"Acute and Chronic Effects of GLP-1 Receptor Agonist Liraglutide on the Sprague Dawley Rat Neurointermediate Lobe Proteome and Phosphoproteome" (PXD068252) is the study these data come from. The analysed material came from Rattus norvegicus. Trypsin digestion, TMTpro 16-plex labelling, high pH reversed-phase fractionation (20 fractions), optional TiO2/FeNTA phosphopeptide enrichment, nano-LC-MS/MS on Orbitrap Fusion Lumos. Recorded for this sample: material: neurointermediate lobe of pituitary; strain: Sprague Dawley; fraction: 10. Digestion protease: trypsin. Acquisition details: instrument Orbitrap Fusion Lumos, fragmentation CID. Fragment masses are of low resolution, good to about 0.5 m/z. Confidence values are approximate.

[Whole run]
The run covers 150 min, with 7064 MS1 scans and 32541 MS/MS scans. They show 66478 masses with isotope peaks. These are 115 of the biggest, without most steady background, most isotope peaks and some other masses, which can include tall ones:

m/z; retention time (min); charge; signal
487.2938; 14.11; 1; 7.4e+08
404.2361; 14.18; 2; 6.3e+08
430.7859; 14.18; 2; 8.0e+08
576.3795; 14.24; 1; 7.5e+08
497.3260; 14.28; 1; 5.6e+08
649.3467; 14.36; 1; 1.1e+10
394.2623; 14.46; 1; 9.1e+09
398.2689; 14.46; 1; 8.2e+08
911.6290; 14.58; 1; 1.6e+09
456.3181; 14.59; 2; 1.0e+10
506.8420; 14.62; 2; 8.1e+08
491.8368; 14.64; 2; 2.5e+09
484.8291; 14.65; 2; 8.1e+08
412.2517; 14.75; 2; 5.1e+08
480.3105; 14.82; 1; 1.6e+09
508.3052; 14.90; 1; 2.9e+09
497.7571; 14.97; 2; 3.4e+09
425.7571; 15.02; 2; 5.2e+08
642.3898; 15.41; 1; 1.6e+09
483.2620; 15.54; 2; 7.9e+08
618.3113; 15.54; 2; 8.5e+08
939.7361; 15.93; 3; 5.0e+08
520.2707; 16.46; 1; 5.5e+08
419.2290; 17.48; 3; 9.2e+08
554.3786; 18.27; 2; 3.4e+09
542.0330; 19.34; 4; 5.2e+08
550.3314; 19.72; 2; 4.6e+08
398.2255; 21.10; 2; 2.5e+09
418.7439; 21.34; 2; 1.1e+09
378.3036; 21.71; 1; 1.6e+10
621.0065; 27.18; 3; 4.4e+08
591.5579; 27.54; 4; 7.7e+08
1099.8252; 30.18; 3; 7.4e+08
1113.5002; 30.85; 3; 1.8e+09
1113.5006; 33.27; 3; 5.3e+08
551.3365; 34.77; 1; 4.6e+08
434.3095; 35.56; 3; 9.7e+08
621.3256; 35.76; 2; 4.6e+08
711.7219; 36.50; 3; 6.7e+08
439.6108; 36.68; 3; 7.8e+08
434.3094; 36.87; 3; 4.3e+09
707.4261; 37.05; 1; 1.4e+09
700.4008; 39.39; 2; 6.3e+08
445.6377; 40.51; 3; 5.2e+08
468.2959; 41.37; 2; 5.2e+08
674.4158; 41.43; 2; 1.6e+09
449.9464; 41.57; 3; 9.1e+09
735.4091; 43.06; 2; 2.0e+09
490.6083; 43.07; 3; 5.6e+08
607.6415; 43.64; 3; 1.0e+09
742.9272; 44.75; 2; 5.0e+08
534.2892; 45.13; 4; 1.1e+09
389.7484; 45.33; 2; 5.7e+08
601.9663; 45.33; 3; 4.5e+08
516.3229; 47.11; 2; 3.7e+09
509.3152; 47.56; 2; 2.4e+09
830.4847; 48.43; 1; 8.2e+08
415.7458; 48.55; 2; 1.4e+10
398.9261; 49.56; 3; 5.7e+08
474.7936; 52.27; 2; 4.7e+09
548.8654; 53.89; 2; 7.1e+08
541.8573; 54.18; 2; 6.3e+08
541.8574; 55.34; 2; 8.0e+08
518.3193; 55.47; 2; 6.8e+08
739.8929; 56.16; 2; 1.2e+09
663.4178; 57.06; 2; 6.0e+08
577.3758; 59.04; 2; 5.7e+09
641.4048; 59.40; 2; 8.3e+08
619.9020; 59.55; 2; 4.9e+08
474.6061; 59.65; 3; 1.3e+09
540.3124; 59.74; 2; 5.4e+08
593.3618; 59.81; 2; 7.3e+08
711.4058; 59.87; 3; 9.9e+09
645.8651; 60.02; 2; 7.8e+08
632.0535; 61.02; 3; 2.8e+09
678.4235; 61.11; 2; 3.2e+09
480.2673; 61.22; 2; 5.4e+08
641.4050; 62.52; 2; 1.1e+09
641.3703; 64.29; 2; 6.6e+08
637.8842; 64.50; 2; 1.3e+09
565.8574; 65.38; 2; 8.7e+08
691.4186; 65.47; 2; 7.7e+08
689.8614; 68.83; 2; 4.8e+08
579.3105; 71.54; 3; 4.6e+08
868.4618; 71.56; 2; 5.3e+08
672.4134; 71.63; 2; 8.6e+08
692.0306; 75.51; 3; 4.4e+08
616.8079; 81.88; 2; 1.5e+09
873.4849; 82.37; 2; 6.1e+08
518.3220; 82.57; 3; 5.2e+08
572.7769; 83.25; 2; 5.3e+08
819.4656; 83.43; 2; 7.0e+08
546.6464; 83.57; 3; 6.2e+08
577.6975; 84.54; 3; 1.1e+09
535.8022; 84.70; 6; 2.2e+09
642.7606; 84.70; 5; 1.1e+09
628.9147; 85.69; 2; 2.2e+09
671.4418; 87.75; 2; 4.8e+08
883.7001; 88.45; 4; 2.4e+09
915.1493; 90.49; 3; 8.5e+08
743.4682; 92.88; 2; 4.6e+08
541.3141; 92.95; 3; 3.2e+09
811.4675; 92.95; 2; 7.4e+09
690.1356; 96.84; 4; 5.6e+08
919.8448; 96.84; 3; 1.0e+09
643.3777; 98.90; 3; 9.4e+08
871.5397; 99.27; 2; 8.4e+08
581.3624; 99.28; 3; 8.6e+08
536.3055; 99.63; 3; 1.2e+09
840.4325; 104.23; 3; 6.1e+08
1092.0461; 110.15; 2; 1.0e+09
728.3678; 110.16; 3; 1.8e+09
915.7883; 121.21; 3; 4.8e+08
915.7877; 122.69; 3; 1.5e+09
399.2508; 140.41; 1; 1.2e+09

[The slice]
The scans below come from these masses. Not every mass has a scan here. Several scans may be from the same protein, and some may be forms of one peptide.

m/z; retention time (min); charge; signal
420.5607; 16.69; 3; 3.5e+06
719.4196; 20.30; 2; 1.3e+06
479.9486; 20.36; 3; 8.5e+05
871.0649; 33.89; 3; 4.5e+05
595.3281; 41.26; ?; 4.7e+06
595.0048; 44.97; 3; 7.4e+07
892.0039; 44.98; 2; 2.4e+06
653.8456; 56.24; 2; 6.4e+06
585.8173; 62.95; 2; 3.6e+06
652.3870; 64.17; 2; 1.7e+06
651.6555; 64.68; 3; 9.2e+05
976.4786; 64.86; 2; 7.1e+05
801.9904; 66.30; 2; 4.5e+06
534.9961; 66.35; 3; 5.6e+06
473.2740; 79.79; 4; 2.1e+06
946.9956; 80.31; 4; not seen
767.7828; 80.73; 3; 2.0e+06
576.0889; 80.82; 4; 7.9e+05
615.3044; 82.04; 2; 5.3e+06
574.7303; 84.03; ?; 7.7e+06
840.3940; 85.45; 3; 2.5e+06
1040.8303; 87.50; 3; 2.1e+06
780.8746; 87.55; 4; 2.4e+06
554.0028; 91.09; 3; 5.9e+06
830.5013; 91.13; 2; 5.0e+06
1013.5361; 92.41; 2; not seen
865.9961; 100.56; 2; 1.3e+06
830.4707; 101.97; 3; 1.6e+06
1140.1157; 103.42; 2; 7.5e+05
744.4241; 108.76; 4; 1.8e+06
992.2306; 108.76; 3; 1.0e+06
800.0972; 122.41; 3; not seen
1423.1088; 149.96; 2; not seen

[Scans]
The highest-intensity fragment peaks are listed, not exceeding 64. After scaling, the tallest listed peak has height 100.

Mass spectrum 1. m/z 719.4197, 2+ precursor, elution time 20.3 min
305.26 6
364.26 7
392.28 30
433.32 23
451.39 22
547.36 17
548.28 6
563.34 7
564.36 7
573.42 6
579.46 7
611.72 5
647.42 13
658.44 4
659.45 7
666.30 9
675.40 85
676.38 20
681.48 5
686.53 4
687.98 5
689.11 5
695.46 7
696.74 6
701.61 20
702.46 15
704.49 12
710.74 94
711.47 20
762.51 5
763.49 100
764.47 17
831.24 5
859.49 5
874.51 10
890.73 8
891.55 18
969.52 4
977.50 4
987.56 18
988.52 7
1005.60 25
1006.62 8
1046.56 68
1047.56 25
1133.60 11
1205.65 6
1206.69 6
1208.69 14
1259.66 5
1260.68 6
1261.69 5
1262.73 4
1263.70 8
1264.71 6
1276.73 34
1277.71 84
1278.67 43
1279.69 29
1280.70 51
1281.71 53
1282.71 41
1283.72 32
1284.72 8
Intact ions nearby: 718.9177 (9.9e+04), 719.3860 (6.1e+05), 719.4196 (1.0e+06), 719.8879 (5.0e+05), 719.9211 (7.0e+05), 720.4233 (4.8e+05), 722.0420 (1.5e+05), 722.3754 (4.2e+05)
Labelled peaks:
433.32 → b1
451.39 → y1
547.36 → b2
548.28 → b2 13C
579.46 → y2
647.42 → a3
658.44 → b3-17
666.30 → y3
675.40 → b3
676.38 → b3 13C
710.74 → precursor-18^2
763.49 → y4
764.47 → y4 13C
859.49 → b5
874.51 → y5-17
891.55 → y5
969.52 → b6-18
987.56 → b6
1005.60 → y6
1006.62 → y6 13C
Potential peptides:
- (tmtpro)-QNQPSQK(tmtpro) | confident, 99%

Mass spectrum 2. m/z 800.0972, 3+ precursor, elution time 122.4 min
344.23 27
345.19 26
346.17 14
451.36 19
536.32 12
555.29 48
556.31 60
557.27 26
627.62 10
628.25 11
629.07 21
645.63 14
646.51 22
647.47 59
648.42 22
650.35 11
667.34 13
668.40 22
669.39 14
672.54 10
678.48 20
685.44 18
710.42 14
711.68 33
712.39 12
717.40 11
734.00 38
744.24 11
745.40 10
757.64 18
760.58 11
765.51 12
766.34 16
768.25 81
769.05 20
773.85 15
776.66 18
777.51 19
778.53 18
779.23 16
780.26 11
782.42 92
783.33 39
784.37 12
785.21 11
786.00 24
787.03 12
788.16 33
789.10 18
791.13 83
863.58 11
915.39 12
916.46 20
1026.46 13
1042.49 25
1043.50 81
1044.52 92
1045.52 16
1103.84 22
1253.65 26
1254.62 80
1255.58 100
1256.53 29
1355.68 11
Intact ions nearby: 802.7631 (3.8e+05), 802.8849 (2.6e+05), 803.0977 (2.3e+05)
Labelled peaks:
451.36 → y1
647.47 → y3
648.42 → y3 13C
711.68 → b10^2
768.25 → b11^2
776.66 → y4
863.58 → y5
Potential peptides:
- (tmtpro)-FGDSFVFEGMLSEPVK(tmtpro) as its M+1 isotope | tentative, 50%

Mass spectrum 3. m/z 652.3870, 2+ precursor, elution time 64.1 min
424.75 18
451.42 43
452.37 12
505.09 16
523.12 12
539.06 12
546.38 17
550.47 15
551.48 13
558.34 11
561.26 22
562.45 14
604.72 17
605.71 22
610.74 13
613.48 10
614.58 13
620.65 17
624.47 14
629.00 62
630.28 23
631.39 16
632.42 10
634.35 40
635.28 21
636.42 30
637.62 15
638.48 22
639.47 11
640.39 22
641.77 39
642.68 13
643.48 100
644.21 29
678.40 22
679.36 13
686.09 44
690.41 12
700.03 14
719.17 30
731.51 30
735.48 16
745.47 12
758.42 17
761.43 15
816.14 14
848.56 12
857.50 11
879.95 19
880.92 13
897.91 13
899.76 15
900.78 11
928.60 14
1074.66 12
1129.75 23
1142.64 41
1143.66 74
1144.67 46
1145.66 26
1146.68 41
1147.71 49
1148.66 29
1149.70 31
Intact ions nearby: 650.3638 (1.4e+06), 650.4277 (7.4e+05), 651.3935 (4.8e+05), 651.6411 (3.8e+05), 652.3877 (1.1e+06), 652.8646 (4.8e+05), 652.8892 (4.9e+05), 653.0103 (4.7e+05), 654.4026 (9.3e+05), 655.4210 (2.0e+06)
Labelled peaks:
546.38 → b3
643.48 → precursor-18^2
745.47 → b5
758.42 → y7
857.50 → y8
928.60 → y9
1129.75 → b9
Potential peptides:
- (tmtpro)-AAVAQVIGDR | fairly confident, 90%

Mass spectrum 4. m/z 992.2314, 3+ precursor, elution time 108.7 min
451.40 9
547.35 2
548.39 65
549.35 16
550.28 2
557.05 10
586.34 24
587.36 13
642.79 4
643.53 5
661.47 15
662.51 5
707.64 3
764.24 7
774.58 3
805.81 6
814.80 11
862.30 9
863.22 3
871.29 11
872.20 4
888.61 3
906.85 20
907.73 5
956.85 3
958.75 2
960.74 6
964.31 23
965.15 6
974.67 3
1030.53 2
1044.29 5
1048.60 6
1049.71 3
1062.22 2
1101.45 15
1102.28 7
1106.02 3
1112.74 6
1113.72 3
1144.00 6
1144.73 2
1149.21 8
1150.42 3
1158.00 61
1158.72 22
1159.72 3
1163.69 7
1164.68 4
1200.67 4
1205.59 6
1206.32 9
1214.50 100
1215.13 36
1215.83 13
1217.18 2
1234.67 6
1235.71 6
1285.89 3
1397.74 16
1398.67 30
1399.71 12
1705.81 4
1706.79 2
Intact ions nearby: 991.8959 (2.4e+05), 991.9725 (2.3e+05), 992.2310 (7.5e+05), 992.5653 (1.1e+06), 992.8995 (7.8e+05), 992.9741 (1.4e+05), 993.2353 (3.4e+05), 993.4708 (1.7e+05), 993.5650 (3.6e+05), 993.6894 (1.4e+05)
Labelled peaks:
451.40 → y1
548.39 → y2
549.35 → y2 13C
557.05 → b4^2
661.47 → y3
662.51 → y3 13C
707.64 → b7^2
774.58 → y4
814.80 → b9^2
862.30 → b10-18^2
871.29 → b10^2
888.61 → y5
906.85 → b11^2
964.31 → b12^2
1030.53 → y6-18
1044.29 → b13^2
1048.60 → y6
1049.71 → y6 13C
1101.45 → b14^2
1112.74 → b4
1113.72 → b4 13C
1158.00 → b15^2
1163.69 → y7
1164.68 → y7 13C
1214.50 → b16^2
1234.67 → y8
Potential peptides:
- (tmtpro)-K(tmtpro)FLDGDELTLADC(cam)NLLPK(tmtpro) | confident, 99%

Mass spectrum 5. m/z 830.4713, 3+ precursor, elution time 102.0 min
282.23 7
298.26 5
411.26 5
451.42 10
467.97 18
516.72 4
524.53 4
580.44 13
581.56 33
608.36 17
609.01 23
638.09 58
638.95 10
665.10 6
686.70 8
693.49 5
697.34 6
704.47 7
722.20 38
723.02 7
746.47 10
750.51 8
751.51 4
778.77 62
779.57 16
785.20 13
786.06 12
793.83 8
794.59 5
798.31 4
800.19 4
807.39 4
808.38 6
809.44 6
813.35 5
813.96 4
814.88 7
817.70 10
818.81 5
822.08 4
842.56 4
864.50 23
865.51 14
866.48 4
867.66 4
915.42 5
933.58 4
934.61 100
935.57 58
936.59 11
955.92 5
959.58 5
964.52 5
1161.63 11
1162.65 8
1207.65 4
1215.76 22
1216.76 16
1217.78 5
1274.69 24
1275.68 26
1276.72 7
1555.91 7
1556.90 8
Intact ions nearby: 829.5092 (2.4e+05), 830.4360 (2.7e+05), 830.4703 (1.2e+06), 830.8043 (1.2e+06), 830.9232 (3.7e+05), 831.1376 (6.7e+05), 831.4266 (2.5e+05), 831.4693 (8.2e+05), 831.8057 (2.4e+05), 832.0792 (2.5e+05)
Labelled peaks:
451.42 → y1
467.97 → y6^2
524.53 → y7^2
580.44 → y2
581.56 → b8^2
608.36 → y9^2
638.09 → b9^2
665.10 → y10^2
693.49 → y3
704.47 → b4
722.20 → b11^2
750.51 → y4
751.51 → y4 13C
778.77 → b12^2
864.50 → b5
865.51 → b5 13C
933.58 → a6
934.61 → y6
935.57 → y6 13C
1161.63 → b8
1162.65 → b8 13C
1215.76 → y9
1216.76 → y9 13C
1274.69 → b9
1555.91 → b12
1556.90 → b12 13C
Potential peptides:
- (tmtpro)-QSLAC(cam)PAELPALPSGLEK(tmtpro) | confident, 99%

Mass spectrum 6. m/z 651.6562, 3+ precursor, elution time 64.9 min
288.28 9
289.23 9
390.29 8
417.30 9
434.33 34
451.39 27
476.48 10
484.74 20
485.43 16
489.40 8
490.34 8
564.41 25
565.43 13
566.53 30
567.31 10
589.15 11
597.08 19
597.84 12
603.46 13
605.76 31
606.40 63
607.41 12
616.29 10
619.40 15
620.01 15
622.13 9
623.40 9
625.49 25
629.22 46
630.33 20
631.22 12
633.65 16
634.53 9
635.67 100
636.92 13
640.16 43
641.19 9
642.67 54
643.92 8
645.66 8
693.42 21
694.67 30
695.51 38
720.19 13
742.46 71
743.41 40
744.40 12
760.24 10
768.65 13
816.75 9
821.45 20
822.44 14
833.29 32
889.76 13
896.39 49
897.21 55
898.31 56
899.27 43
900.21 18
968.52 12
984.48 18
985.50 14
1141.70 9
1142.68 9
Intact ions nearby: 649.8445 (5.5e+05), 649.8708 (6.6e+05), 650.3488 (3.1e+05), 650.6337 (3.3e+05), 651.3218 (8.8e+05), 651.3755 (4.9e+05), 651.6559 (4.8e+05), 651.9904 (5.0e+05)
Labelled peaks:
289.23 → y2
417.30 → y3
434.33 → b1
564.41 → y4
566.53 → b7^2
605.76 → y9^2
645.66 → precursor-18^3
693.42 → y5
694.67 → b9^2
742.46 → b4
743.41 → b4 13C
768.65 → b10^2
821.45 → y6
889.76 → b12^2
968.52 → b6
984.48 → y7
Potential peptides:
- (tmtpro)-EPPNPEYQEFQNR as its M+1 isotope | confident, 99%

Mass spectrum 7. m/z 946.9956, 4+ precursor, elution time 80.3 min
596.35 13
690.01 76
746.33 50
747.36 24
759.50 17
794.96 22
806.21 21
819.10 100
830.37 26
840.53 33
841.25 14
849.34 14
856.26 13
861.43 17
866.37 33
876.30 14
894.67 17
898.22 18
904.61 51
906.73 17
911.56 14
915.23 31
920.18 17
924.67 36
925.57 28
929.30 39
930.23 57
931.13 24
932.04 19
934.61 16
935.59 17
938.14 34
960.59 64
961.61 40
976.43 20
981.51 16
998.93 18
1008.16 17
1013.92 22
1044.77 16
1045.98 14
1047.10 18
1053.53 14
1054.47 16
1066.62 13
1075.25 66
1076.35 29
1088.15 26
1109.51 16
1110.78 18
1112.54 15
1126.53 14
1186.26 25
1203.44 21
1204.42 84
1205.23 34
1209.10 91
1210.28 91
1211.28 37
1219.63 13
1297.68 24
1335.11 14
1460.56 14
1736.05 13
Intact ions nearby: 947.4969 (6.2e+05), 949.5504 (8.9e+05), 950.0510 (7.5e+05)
Labelled peaks:
690.01 → b7^2
746.33 → y6
747.36 → y6 13C
819.10 → y11^2
840.53 → b10^2
849.34 → b2-17
866.37 → b2
876.30 → y12^2
904.61 → b11^2
935.59 → a3 or y22-18^3
960.59 → y8
961.61 → y8 13C
976.43 → b18^3
1013.92 → b19^3
1053.53 → y15^2
1075.25 → b14^2 or y9
1110.78 → y16^2
1204.42 → y10
1205.23 → y10 13C
1460.56 → y23^2
Potential peptides:
- (tmtpro)-K(tmtpro)EPTQADGEDQILDK(tmtpro)EDTLPEEESR | confident, 99%

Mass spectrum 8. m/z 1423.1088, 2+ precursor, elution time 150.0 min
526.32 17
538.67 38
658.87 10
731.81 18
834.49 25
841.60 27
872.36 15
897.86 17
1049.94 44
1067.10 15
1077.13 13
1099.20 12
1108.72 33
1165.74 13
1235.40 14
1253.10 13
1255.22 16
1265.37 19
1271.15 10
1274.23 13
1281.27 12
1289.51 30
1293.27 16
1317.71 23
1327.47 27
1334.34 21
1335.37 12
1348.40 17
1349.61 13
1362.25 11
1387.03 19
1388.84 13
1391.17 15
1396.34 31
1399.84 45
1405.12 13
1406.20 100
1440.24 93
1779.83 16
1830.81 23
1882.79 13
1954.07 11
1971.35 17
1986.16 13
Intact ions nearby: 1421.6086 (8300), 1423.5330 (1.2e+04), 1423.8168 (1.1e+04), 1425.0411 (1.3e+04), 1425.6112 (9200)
Labelled peaks: nothing assigned
Potential peptides: not identified

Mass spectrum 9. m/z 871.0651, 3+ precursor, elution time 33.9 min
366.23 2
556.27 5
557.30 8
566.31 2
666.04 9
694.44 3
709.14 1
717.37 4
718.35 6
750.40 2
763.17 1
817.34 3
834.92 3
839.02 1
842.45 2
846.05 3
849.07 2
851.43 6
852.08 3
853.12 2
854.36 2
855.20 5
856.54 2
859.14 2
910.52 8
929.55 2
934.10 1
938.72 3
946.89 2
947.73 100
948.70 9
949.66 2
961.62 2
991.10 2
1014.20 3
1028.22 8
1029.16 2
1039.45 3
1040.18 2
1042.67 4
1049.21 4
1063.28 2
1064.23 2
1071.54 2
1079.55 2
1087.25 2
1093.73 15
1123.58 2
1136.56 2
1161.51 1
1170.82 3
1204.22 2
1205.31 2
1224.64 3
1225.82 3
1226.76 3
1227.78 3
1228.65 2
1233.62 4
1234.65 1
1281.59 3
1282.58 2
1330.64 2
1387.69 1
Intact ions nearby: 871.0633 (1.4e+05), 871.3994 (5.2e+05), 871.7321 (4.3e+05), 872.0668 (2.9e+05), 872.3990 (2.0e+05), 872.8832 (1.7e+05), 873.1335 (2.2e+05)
Labelled peaks:
557.30 → y5
566.31 → b3
666.04 → y13^2
694.44 → y14^2
717.37 → y6
834.92 → b15-18^2
851.43 → y17^2
910.52 → b6
947.73 → b17^2
1028.22 → b18^2
1079.55 → y10
1136.56 → y11
1224.64 → b9
1233.62 → y12
1234.65 → y12 13C
1281.59 → b10
1282.58 → b10 13C
1330.64 → y13
1387.69 → y14
Potential peptides:
- (tmtpro)-SSSPSC(cam)PGC(cam)GPPGPGAHC(cam)PSTPR | confident, 99%

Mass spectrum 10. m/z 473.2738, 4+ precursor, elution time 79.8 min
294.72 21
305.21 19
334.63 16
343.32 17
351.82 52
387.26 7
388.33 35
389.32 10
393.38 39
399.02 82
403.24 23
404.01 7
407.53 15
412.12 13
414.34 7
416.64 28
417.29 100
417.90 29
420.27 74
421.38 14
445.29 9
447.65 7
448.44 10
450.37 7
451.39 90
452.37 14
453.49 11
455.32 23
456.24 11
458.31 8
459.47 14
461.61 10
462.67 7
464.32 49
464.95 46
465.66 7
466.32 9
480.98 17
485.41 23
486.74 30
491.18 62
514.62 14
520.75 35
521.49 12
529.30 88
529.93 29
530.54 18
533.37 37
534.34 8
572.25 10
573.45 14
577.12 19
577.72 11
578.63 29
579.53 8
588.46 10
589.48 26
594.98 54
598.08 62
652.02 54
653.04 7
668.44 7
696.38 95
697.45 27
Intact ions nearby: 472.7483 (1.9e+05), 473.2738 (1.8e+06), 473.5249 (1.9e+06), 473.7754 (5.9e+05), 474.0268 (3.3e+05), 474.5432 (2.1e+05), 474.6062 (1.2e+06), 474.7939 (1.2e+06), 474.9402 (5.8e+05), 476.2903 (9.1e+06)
Labelled peaks:
417.29 → b4^2
420.27 → b1
421.38 → b1 13C
451.39 → y1
452.37 → y1 13C
491.18 → y9^3
529.30 → y6^2
533.37 → b2
534.34 → b2 13C
588.46 → y2
594.98 → b7^2
598.08 → y7^2
652.02 → b8^2
668.44 → a3
696.38 → b3
697.45 → b3 13C
Potential peptides:
- (tmtpro)-DLYHILENHK(tmtpro) | confident, 99%

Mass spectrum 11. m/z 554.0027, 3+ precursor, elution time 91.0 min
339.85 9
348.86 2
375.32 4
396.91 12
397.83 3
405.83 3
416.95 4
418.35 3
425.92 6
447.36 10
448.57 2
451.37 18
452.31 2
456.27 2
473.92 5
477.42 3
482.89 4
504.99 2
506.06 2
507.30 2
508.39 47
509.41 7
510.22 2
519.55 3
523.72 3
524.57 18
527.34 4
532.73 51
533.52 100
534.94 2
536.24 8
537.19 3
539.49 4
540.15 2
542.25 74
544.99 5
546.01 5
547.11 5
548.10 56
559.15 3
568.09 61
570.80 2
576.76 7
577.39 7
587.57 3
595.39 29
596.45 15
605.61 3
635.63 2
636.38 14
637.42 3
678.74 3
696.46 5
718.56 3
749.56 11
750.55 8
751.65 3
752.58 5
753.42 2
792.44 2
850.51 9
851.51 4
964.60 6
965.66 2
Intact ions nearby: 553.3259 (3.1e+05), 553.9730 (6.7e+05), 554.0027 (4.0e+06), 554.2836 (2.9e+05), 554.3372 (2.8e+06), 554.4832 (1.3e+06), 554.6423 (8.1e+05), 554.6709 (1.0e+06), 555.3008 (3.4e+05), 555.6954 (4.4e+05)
Labelled peaks:
396.91 → y5-18^2
405.83 → y5^2
418.35 → b1
447.36 → y6-18^2
451.37 → y1
452.31 → y1 13C
456.27 → y6^2
508.39 → y2
509.41 → y2 13C
524.57 → b7-18^2
533.52 → b7^2
548.10 → precursor-18^3
568.09 → b8-18^2
595.39 → y3
596.45 → y3 13C
636.38 → b3
637.42 → b3 13C
696.46 → y4
749.56 → b4
850.51 → b5
851.51 → b5 13C
964.60 → b6
965.66 → b6 13C
Potential peptides:
- (tmtpro)-LAFLTNTSGK(tmtpro) | confident, 99%

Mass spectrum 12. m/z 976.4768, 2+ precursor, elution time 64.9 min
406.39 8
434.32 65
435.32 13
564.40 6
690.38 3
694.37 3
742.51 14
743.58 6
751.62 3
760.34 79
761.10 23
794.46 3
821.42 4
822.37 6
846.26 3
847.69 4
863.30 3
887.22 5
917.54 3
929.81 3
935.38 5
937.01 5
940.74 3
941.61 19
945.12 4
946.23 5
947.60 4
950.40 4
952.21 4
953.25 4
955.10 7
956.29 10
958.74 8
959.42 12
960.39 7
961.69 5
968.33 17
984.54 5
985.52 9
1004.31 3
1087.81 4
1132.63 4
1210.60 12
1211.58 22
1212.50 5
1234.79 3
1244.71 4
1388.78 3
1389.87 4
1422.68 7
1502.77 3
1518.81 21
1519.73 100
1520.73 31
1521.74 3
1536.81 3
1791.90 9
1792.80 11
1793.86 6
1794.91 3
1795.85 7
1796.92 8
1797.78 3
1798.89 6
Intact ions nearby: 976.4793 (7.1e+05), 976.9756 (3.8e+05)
Labelled peaks:
406.39 → a1
434.32 → b1
435.32 → b1 13C
564.40 → y4
742.51 → b4
743.58 → b4 13C
760.34 → y12^2
822.37 → b5-17
968.33 → precursor-17^2
984.54 → y7
1210.60 → y9
1388.78 → b9
1518.81 → y12 or b10-17
Potential peptides:
- (tmtpro)-EPPNPEYQEFQNR | fairly confident, 90%

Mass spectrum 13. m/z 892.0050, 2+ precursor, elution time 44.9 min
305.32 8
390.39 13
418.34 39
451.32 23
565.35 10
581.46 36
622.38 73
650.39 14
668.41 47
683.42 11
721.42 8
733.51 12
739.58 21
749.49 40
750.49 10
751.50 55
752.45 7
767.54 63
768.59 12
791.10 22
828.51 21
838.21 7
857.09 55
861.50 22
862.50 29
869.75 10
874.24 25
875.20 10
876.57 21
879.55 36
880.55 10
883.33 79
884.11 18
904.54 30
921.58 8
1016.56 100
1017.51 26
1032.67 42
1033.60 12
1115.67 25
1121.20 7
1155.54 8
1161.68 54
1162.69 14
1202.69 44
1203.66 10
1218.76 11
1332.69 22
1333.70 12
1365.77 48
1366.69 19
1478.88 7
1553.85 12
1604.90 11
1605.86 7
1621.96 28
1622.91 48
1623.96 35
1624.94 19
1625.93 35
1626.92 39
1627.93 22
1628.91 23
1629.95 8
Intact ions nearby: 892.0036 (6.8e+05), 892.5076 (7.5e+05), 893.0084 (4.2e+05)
Labelled peaks:
390.39 → a1
418.34 → b1
451.32 → y1
565.35 → y2
581.46 → b2
622.38 → y3
650.39 → b3-18
668.41 → b3
683.42 → y9^2
733.51 → y4-18
739.58 → a4
749.49 → b4-18
750.49 → b4-18 13C
751.50 → y4
752.45 → y4 13C
767.54 → b4
768.59 → b4 13C
861.50 → y5-18
862.50 → y5-17
876.57 → a5
879.55 → y5
880.55 → y5 13C
883.33 → precursor-18^2
904.54 → b5
1016.56 → y6
1017.51 → y6 13C
1032.67 → b6
1033.60 → b6 13C
1115.67 → y7
1161.68 → b7
1162.69 → b7 13C
1202.69 → y8
1203.66 → y8 13C
1218.76 → b8
1332.69 → b9
1333.70 → b9 13C
1365.77 → y9
1366.69 → y9 13C
Potential peptides:
- (tmtpro)-LYSVHQEGNK(tmtpro) | confident, 99%

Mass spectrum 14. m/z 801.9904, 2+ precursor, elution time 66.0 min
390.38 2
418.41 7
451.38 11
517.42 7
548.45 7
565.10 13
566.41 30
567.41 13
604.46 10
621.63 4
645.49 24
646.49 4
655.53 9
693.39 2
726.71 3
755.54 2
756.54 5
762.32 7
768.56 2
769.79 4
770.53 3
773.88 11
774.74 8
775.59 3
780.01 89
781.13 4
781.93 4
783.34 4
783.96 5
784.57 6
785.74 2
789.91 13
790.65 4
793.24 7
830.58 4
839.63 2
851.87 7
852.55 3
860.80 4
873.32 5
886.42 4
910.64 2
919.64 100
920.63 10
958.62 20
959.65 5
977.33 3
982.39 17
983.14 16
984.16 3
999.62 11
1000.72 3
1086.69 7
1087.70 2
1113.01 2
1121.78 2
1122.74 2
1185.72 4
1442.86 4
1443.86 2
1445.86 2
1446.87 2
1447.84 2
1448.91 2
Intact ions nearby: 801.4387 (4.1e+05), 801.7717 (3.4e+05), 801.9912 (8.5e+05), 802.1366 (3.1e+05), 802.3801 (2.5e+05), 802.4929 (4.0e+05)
Labelled peaks:
390.38 → a1
418.41 → b1
451.38 → y1
517.42 → b2
548.45 → y2
604.46 → b3
645.49 → y3
646.49 → y3 13C
755.54 → y4-18
756.54 → y4-17
793.24 → precursor-18^2
830.58 → b5
958.62 → b6
959.65 → b6 13C
999.62 → y6
1000.72 → y6 13C
1086.69 → y7
1087.70 → y7 13C
1185.72 → y8
Potential peptides:
- (tmtpro)-LVSPEQPPK(tmtpro) | confident, 99%

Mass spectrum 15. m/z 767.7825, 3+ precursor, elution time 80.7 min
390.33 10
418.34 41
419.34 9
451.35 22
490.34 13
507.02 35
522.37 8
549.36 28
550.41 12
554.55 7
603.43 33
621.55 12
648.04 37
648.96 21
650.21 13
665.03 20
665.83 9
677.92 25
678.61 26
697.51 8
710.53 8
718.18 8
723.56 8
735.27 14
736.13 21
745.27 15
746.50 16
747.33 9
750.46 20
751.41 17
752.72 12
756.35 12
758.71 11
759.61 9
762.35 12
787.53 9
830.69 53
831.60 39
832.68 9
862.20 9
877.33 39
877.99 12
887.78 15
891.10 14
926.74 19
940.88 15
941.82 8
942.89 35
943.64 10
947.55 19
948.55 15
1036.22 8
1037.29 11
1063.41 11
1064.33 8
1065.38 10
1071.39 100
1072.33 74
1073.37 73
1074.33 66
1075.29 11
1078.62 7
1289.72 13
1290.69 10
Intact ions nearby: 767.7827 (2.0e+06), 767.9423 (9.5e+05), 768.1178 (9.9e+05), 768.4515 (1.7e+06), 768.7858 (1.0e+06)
Labelled peaks:
390.33 → a1
418.34 → b1
419.34 → b1 13C
451.35 → y1
507.02 → y3^2
549.36 → b2
550.41 → b2 13C
621.55 → y5^2
677.92 → y6^2
877.33 → y10^2
942.89 → y11^2
947.55 → b6
1289.72 → b9
1290.69 → b9 13C
Potential peptides:
- (tmtpro)-LMPVSDINDK(tmtpro)EK(tmtpro) | confident, 99%

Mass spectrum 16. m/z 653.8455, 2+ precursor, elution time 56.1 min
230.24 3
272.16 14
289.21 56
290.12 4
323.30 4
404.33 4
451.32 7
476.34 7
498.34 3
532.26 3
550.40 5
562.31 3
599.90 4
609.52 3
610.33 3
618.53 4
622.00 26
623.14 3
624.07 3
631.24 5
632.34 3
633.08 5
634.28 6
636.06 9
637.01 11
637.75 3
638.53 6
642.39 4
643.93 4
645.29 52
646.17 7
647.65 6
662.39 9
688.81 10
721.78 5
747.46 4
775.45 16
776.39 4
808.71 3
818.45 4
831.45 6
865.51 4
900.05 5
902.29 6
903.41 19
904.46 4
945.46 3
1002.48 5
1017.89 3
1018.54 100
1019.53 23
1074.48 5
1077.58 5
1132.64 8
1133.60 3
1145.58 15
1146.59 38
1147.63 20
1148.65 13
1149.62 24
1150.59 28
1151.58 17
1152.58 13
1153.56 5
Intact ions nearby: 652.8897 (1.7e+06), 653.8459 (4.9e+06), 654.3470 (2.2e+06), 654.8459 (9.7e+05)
Labelled peaks:
272.16 → y2-17
289.21 → y2
323.30 → y5^2
404.33 → y3
476.34 → b2
532.26 → y4
662.39 → b3
747.46 → a4
775.45 → b4
776.39 → b4 13C
831.45 → y6
903.41 → b5
904.46 → b5 13C
945.46 → y7
1018.54 → b6
1019.53 → b6 13C
1132.64 → b7
1133.60 → b7 13C
Potential peptides:
- (tmtpro)-GNWLQDNR | confident, 99%

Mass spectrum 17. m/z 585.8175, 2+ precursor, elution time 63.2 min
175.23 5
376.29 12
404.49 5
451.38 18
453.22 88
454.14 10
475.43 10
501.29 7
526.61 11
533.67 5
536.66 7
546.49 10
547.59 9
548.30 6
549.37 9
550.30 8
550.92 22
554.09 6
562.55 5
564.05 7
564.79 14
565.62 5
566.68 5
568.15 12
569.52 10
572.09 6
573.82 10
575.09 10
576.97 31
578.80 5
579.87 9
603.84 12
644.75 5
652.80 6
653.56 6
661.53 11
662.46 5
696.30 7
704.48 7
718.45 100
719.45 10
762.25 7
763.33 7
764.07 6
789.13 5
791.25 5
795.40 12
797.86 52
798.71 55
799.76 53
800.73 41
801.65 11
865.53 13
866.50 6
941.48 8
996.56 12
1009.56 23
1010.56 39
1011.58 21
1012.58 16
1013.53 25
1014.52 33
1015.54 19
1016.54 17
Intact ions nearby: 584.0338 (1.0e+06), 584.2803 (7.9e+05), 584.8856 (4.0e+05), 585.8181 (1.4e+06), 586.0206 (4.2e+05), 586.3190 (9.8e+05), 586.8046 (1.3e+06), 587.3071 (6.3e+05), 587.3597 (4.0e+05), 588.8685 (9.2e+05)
Labelled peaks:
175.23 → y1
376.29 → b1
453.22 → y3
454.14 → y3 13C
475.43 → b2
546.49 → b3
568.15 → y4
576.97 → precursor-18^2
696.30 → y6
718.45 → b5
719.45 → b5 13C
795.40 → y7
865.53 → b6
866.50 → b6 13C
996.56 → b7
Potential peptides:
- (tmtpro)-AVAGDFMR | confident, 99%

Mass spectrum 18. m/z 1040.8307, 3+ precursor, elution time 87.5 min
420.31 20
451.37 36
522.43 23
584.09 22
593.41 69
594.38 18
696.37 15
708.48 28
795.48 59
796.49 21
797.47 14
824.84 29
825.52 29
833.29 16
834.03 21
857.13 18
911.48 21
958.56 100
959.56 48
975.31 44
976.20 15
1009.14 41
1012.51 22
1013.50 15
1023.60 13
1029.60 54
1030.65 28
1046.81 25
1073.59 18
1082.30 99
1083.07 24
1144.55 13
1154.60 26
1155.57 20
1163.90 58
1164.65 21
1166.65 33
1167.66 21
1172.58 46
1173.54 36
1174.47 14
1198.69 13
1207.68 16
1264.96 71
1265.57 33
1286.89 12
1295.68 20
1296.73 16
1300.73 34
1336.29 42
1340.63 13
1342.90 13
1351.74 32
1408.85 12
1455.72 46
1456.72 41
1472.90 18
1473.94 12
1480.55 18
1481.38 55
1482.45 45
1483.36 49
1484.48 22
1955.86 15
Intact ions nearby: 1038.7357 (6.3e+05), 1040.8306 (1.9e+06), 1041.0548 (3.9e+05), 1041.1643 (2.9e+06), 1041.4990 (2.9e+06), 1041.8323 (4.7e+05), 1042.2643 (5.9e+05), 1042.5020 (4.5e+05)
Labelled peaks:
420.31 → b1
451.37 → y1
522.43 → y2
584.09 → y8^2
593.41 → y3
594.38 → y3 13C
696.37 → b3
708.48 → y4
795.48 → y5
796.49 → y5 13C
833.29 → y12^2
857.13 → b12^2
911.48 → b5
958.56 → y6
959.56 → y6 13C
975.31 → y15^2
1012.51 → b6
1013.50 → b6 13C
1029.60 → y7
1030.65 → y7 13C
1046.81 → b15^2 or y16-17^2
1082.30 → b16^2
1144.55 → a7
1154.60 → b7-18 or b17-18^2
1163.90 → b17^2
1166.65 → y8
1167.66 → y8 13C
1172.58 → b7
1173.54 → b7 13C
1264.96 → b19^2
1286.89 → y20^2
1295.68 → y9
1296.73 → y9 13C
1340.63 → b9
1408.85 → y10
1455.72 → b10
1456.72 → b10 13C
Potential peptides:
- (tmtpro)-DEFTNTC(cam)PADQEIEHAYSDAAK(tmtpro) | confident, 99%

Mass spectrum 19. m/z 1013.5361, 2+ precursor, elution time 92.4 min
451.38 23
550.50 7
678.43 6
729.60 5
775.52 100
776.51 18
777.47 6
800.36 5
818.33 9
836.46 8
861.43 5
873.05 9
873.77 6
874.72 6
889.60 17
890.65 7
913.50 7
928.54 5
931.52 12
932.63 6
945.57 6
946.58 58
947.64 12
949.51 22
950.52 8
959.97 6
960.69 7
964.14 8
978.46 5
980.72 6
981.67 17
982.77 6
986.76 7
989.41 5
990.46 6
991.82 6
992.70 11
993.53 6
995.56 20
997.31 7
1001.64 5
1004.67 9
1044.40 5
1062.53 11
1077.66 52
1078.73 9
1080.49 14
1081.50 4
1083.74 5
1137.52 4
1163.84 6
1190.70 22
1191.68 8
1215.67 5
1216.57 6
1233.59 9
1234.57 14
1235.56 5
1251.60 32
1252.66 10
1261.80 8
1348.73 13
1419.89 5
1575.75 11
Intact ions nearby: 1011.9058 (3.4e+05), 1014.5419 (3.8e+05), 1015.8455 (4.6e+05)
Labelled peaks:
451.38 → y1
550.50 → y2
775.52 → y4
776.51 → y4 13C
818.33 → b9-18
836.46 → b9
889.60 → y5
890.65 → y5 13C
928.54 → y6-18
931.52 → b10-18
932.63 → b10-18 13C
946.58 → y6
947.64 → y6 13C
949.51 → b10
950.52 → b10 13C
1004.67 → precursor-18^2
1062.53 → b11-18
1077.66 → y7
1078.73 → y7 13C
1080.49 → b11
1081.50 → b11 13C
1137.52 → b12
1190.70 → y8
1191.68 → y8 13C
1233.59 → b13-18
1234.57 → b13-17
1235.56 → b13-17 13C
1251.60 → b13
1252.66 → b13 13C
1261.80 → y9
1348.73 → y10
1419.89 → y11
1575.75 → b16
Potential peptides:
- FGDLSSASAIMGNPQVK(tmtpro) | confident, 99%

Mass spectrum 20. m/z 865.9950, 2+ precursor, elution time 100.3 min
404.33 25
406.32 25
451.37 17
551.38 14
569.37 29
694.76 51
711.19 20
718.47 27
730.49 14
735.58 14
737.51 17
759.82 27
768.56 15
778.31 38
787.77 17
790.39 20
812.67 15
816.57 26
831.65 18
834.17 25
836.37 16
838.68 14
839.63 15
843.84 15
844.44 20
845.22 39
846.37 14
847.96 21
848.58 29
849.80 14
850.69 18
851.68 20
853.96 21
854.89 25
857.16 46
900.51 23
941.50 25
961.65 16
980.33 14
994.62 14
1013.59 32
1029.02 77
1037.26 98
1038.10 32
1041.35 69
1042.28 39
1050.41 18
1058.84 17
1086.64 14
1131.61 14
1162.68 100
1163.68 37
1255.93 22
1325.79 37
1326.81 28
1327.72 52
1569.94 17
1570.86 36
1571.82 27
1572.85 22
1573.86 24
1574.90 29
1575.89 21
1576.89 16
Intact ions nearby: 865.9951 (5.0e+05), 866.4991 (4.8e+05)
Labelled peaks:
406.32 → b1
551.38 → b2-18
569.37 → b2
718.47 → y6
737.51 → b4
831.65 → y7
857.16 → precursor-18^2
900.51 → b5
994.62 → y8
1013.59 → b6
1162.68 → y10
1163.68 → y10 13C
1325.79 → y11
1326.81 → y11 13C
Potential peptides:
- (tmtpro)-TYPAYLPLYVAR | leaning, 65%

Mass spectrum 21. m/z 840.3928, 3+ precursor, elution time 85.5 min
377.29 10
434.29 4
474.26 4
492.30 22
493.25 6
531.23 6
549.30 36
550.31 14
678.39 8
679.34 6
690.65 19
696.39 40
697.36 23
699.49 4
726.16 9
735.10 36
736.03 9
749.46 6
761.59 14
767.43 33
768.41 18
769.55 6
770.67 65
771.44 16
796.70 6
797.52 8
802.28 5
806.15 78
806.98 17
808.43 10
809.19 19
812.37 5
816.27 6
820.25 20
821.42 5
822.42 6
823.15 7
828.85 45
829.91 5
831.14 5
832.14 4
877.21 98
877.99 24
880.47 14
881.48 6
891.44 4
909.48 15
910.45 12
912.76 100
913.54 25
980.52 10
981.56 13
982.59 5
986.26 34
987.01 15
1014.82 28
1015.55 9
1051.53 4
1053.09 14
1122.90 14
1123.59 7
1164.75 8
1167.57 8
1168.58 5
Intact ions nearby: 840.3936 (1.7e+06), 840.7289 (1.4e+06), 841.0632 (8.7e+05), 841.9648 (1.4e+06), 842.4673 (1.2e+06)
Labelled peaks:
377.29 → y3
434.29 → b1
474.26 → y4-18
492.30 → y4
531.23 → y5-18
549.30 → y5
550.31 → y5 13C
678.39 → y6-18
696.39 → y6
697.36 → y6 13C
699.49 → b11^2
735.10 → b12^2
749.46 → y7-18
767.43 → y7
768.41 → y7 13C
770.67 → b13^2
806.15 → b14^2
877.21 → b16^2
880.47 → b6
881.48 → b6 13C
909.48 → y9
912.76 → b17^2
980.52 → y10
981.56 → b7
982.59 → b7 13C
986.26 → b18^2
1014.82 → b19^2
1051.53 → y11
1122.90 → b21^2
1167.57 → b9
1168.58 → b9 13C
Potential peptides:
- (tmtpro)-ESGC(cam)AATGETEAAAAAAFGDTTR | confident, 99%

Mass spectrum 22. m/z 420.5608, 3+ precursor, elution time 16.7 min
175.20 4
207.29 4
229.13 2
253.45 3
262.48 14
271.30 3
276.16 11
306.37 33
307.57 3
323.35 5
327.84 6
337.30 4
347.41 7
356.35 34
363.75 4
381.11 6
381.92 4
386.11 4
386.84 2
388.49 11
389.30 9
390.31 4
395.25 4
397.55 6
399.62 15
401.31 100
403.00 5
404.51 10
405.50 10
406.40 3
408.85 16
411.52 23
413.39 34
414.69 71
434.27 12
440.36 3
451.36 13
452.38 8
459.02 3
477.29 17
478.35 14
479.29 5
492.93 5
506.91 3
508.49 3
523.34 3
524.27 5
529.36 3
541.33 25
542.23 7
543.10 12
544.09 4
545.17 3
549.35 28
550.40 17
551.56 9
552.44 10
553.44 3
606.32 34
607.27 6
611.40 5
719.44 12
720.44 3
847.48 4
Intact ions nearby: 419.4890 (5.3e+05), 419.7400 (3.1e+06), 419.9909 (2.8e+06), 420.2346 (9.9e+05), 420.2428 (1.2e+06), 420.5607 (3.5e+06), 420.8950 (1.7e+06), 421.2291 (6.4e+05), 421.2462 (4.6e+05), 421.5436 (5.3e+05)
Labelled peaks:
175.20 → y1
271.30 → y4^2
276.16 → y2
327.84 → y5^2
356.35 → y6^2
395.25 → y3-18
413.39 → y3
414.69 → precursor-18^3
434.27 → b1
492.93 → b6^2
523.34 → y4-18
541.33 → y4
542.23 → y4 13C
549.35 → b2
606.32 → b3
607.27 → b3 13C
719.44 → b4
720.44 → b4 13C
847.48 → b5
Potential peptides:
- (tmtpro)-EN(deam)GLQHTR | confident, 99%

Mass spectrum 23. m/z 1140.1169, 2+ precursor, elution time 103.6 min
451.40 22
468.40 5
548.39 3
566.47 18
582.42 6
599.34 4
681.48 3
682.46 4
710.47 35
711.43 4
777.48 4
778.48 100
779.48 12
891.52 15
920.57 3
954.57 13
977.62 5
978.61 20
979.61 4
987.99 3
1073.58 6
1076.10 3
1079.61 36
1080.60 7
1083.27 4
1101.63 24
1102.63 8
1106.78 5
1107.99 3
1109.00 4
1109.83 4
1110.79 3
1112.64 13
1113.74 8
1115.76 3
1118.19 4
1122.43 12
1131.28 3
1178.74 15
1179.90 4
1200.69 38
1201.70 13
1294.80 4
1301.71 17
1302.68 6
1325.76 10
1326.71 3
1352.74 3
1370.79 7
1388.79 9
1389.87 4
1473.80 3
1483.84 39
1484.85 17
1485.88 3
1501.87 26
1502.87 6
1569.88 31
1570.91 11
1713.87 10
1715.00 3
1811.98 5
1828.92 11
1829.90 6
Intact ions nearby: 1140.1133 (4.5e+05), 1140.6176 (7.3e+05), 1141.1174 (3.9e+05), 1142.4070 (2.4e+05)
Labelled peaks:
451.40 → y1
468.40 → b1
548.39 → y2-18
566.47 → y2
582.42 → b2
681.48 → y3
682.46 → a3
710.47 → b3
711.43 → b3 13C
778.48 → y4
891.52 → y5
954.57 → b5
978.61 → y6
979.61 → y6 13C
1073.58 → a6
1079.61 → y7
1080.60 → y7 13C
1101.63 → b6
1102.63 → b6 13C
1131.28 → precursor-18^2
1178.74 → y8
1179.90 → y8 13C
1200.69 → b7
1201.70 → b7 13C
1301.71 → b8
1302.68 → b8 13C
1325.76 → y9
1326.71 → y9 13C
1370.79 → b9-18
1388.79 → b9
1389.87 → b9 13C
1473.80 → a10
1483.84 → b10-18
1501.87 → b10
1502.87 → b10 13C
1569.88 → y11
1570.91 → y11 13C
1713.87 → b12
1715.00 → b12 13C
1828.92 → b13
1829.90 → b13 13C
Potential peptides:
- (tmtpro)-YNQPFFVTSLPDDK(tmtpro) | confident, 99%

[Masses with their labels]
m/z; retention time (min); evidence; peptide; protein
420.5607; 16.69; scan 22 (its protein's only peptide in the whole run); (tmtpro)-EN(deam)GLQHTR; Pkp2 (or a close relative) (rests on one peptide)
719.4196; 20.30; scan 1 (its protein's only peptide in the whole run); (tmtpro)-QNQPSQK(tmtpro); Tbc1d22a (rests on one peptide)
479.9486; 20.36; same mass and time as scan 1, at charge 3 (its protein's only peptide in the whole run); (tmtpro)-QNQPSQK(tmtpro); Tbc1d22a (rests on one peptide)
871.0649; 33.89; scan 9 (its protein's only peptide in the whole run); (tmtpro)-SSSPSC(cam)PGC(cam)GPPGPGAHC(cam)PSTPR; Nt5dc2 (rests on one peptide)
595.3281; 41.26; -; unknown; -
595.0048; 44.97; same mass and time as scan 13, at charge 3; (tmtpro)-LYSVHQEGNK(tmtpro); Cct8
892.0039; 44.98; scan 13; (tmtpro)-LYSVHQEGNK(tmtpro); Cct8
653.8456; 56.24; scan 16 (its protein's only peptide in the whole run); (tmtpro)-GNWLQDNR; Ramac (rests on one peptide)
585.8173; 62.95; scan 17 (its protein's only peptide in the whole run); (tmtpro)-AVAGDFMR; Fkbp10 (rests on one peptide)
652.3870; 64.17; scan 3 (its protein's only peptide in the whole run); (tmtpro)-AAVAQVIGDR; Naaa (rests on one peptide)
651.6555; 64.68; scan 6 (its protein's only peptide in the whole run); (tmtpro)-EPPNPEYQEFQNR as its M+1 isotope; Npr2 (rests on one peptide)
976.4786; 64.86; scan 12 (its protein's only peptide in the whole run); (tmtpro)-EPPNPEYQEFQNR; Npr2 (rests on one peptide)
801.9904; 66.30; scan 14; (tmtpro)-LVSPEQPPK(tmtpro); Epb41l2
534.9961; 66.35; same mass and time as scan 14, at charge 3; (tmtpro)-LVSPEQPPK(tmtpro); Epb41l2
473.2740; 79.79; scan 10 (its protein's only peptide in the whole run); (tmtpro)-DLYHILENHK(tmtpro); Six3 (rests on one peptide)
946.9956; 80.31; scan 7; (tmtpro)-K(tmtpro)EPTQADGEDQILDK(tmtpro)EDTLPEEESR; Epb41l2
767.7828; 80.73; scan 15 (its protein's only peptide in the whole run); (tmtpro)-LMPVSDINDK(tmtpro)EK(tmtpro); Ppat (rests on one peptide)
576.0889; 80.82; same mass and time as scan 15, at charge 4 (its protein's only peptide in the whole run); (tmtpro)-LMPVSDINDK(tmtpro)EK(tmtpro); Ppat (rests on one peptide)
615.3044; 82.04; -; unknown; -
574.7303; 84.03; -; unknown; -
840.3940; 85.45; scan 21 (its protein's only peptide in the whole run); (tmtpro)-ESGC(cam)AATGETEAAAAAAFGDTTR; Fam177a1 (rests on one peptide)
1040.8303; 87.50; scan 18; (tmtpro)-DEFTNTC(cam)PADQEIEHAYSDAAK(tmtpro); Clic6
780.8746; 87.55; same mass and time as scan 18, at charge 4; (tmtpro)-DEFTNTC(cam)PADQEIEHAYSDAAK(tmtpro); Clic6
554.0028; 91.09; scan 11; (tmtpro)-LAFLTNTSGK(tmtpro); Plcb4
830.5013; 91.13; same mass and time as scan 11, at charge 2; (tmtpro)-LAFLTNTSGK(tmtpro); Plcb4
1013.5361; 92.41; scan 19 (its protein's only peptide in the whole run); FGDLSSASAIMGNPQVK(tmtpro); Hemoglobin subunit beta-2 (P11517) (or a close relative) (rests on one peptide)
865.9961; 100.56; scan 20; (tmtpro)-TYPAYLPLYVAR (uncertain); Tpp2, if the peptide is right
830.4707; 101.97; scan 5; (tmtpro)-QSLAC(cam)PAELPALPSGLEK(tmtpro); Shroom2
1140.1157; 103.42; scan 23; (tmtpro)-YNQPFFVTSLPDDK(tmtpro); Tpp2
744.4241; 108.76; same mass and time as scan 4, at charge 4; (tmtpro)-K(tmtpro)FLDGDELTLADC(cam)NLLPK(tmtpro); Clic6 (or a close relative)
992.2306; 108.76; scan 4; (tmtpro)-K(tmtpro)FLDGDELTLADC(cam)NLLPK(tmtpro); Clic6 (or a close relative)
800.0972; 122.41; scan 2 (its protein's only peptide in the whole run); (tmtpro)-FGDSFVFEGMLSEPVK(tmtpro) as its M+1 isotope (only a guess); Sumf1, if the peptide is right (rests on one peptide)
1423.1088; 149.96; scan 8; unknown; -

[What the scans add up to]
- Scans 4 and 18: 2 peptides of Chloride intracellular channel protein 6 (Clic6, Q811Q2). These scans cover residues 537-554 and 588-609 of its 612 residues. 1 of the peptides could also come from a close relative.
- Scans 7 and 14: 2 peptides of Erythrocyte membrane protein band 4.1-like 2 (Epb41l2, A0A0G2K162). These scans cover residues 100-124 and 492-500 of its 1048 residues.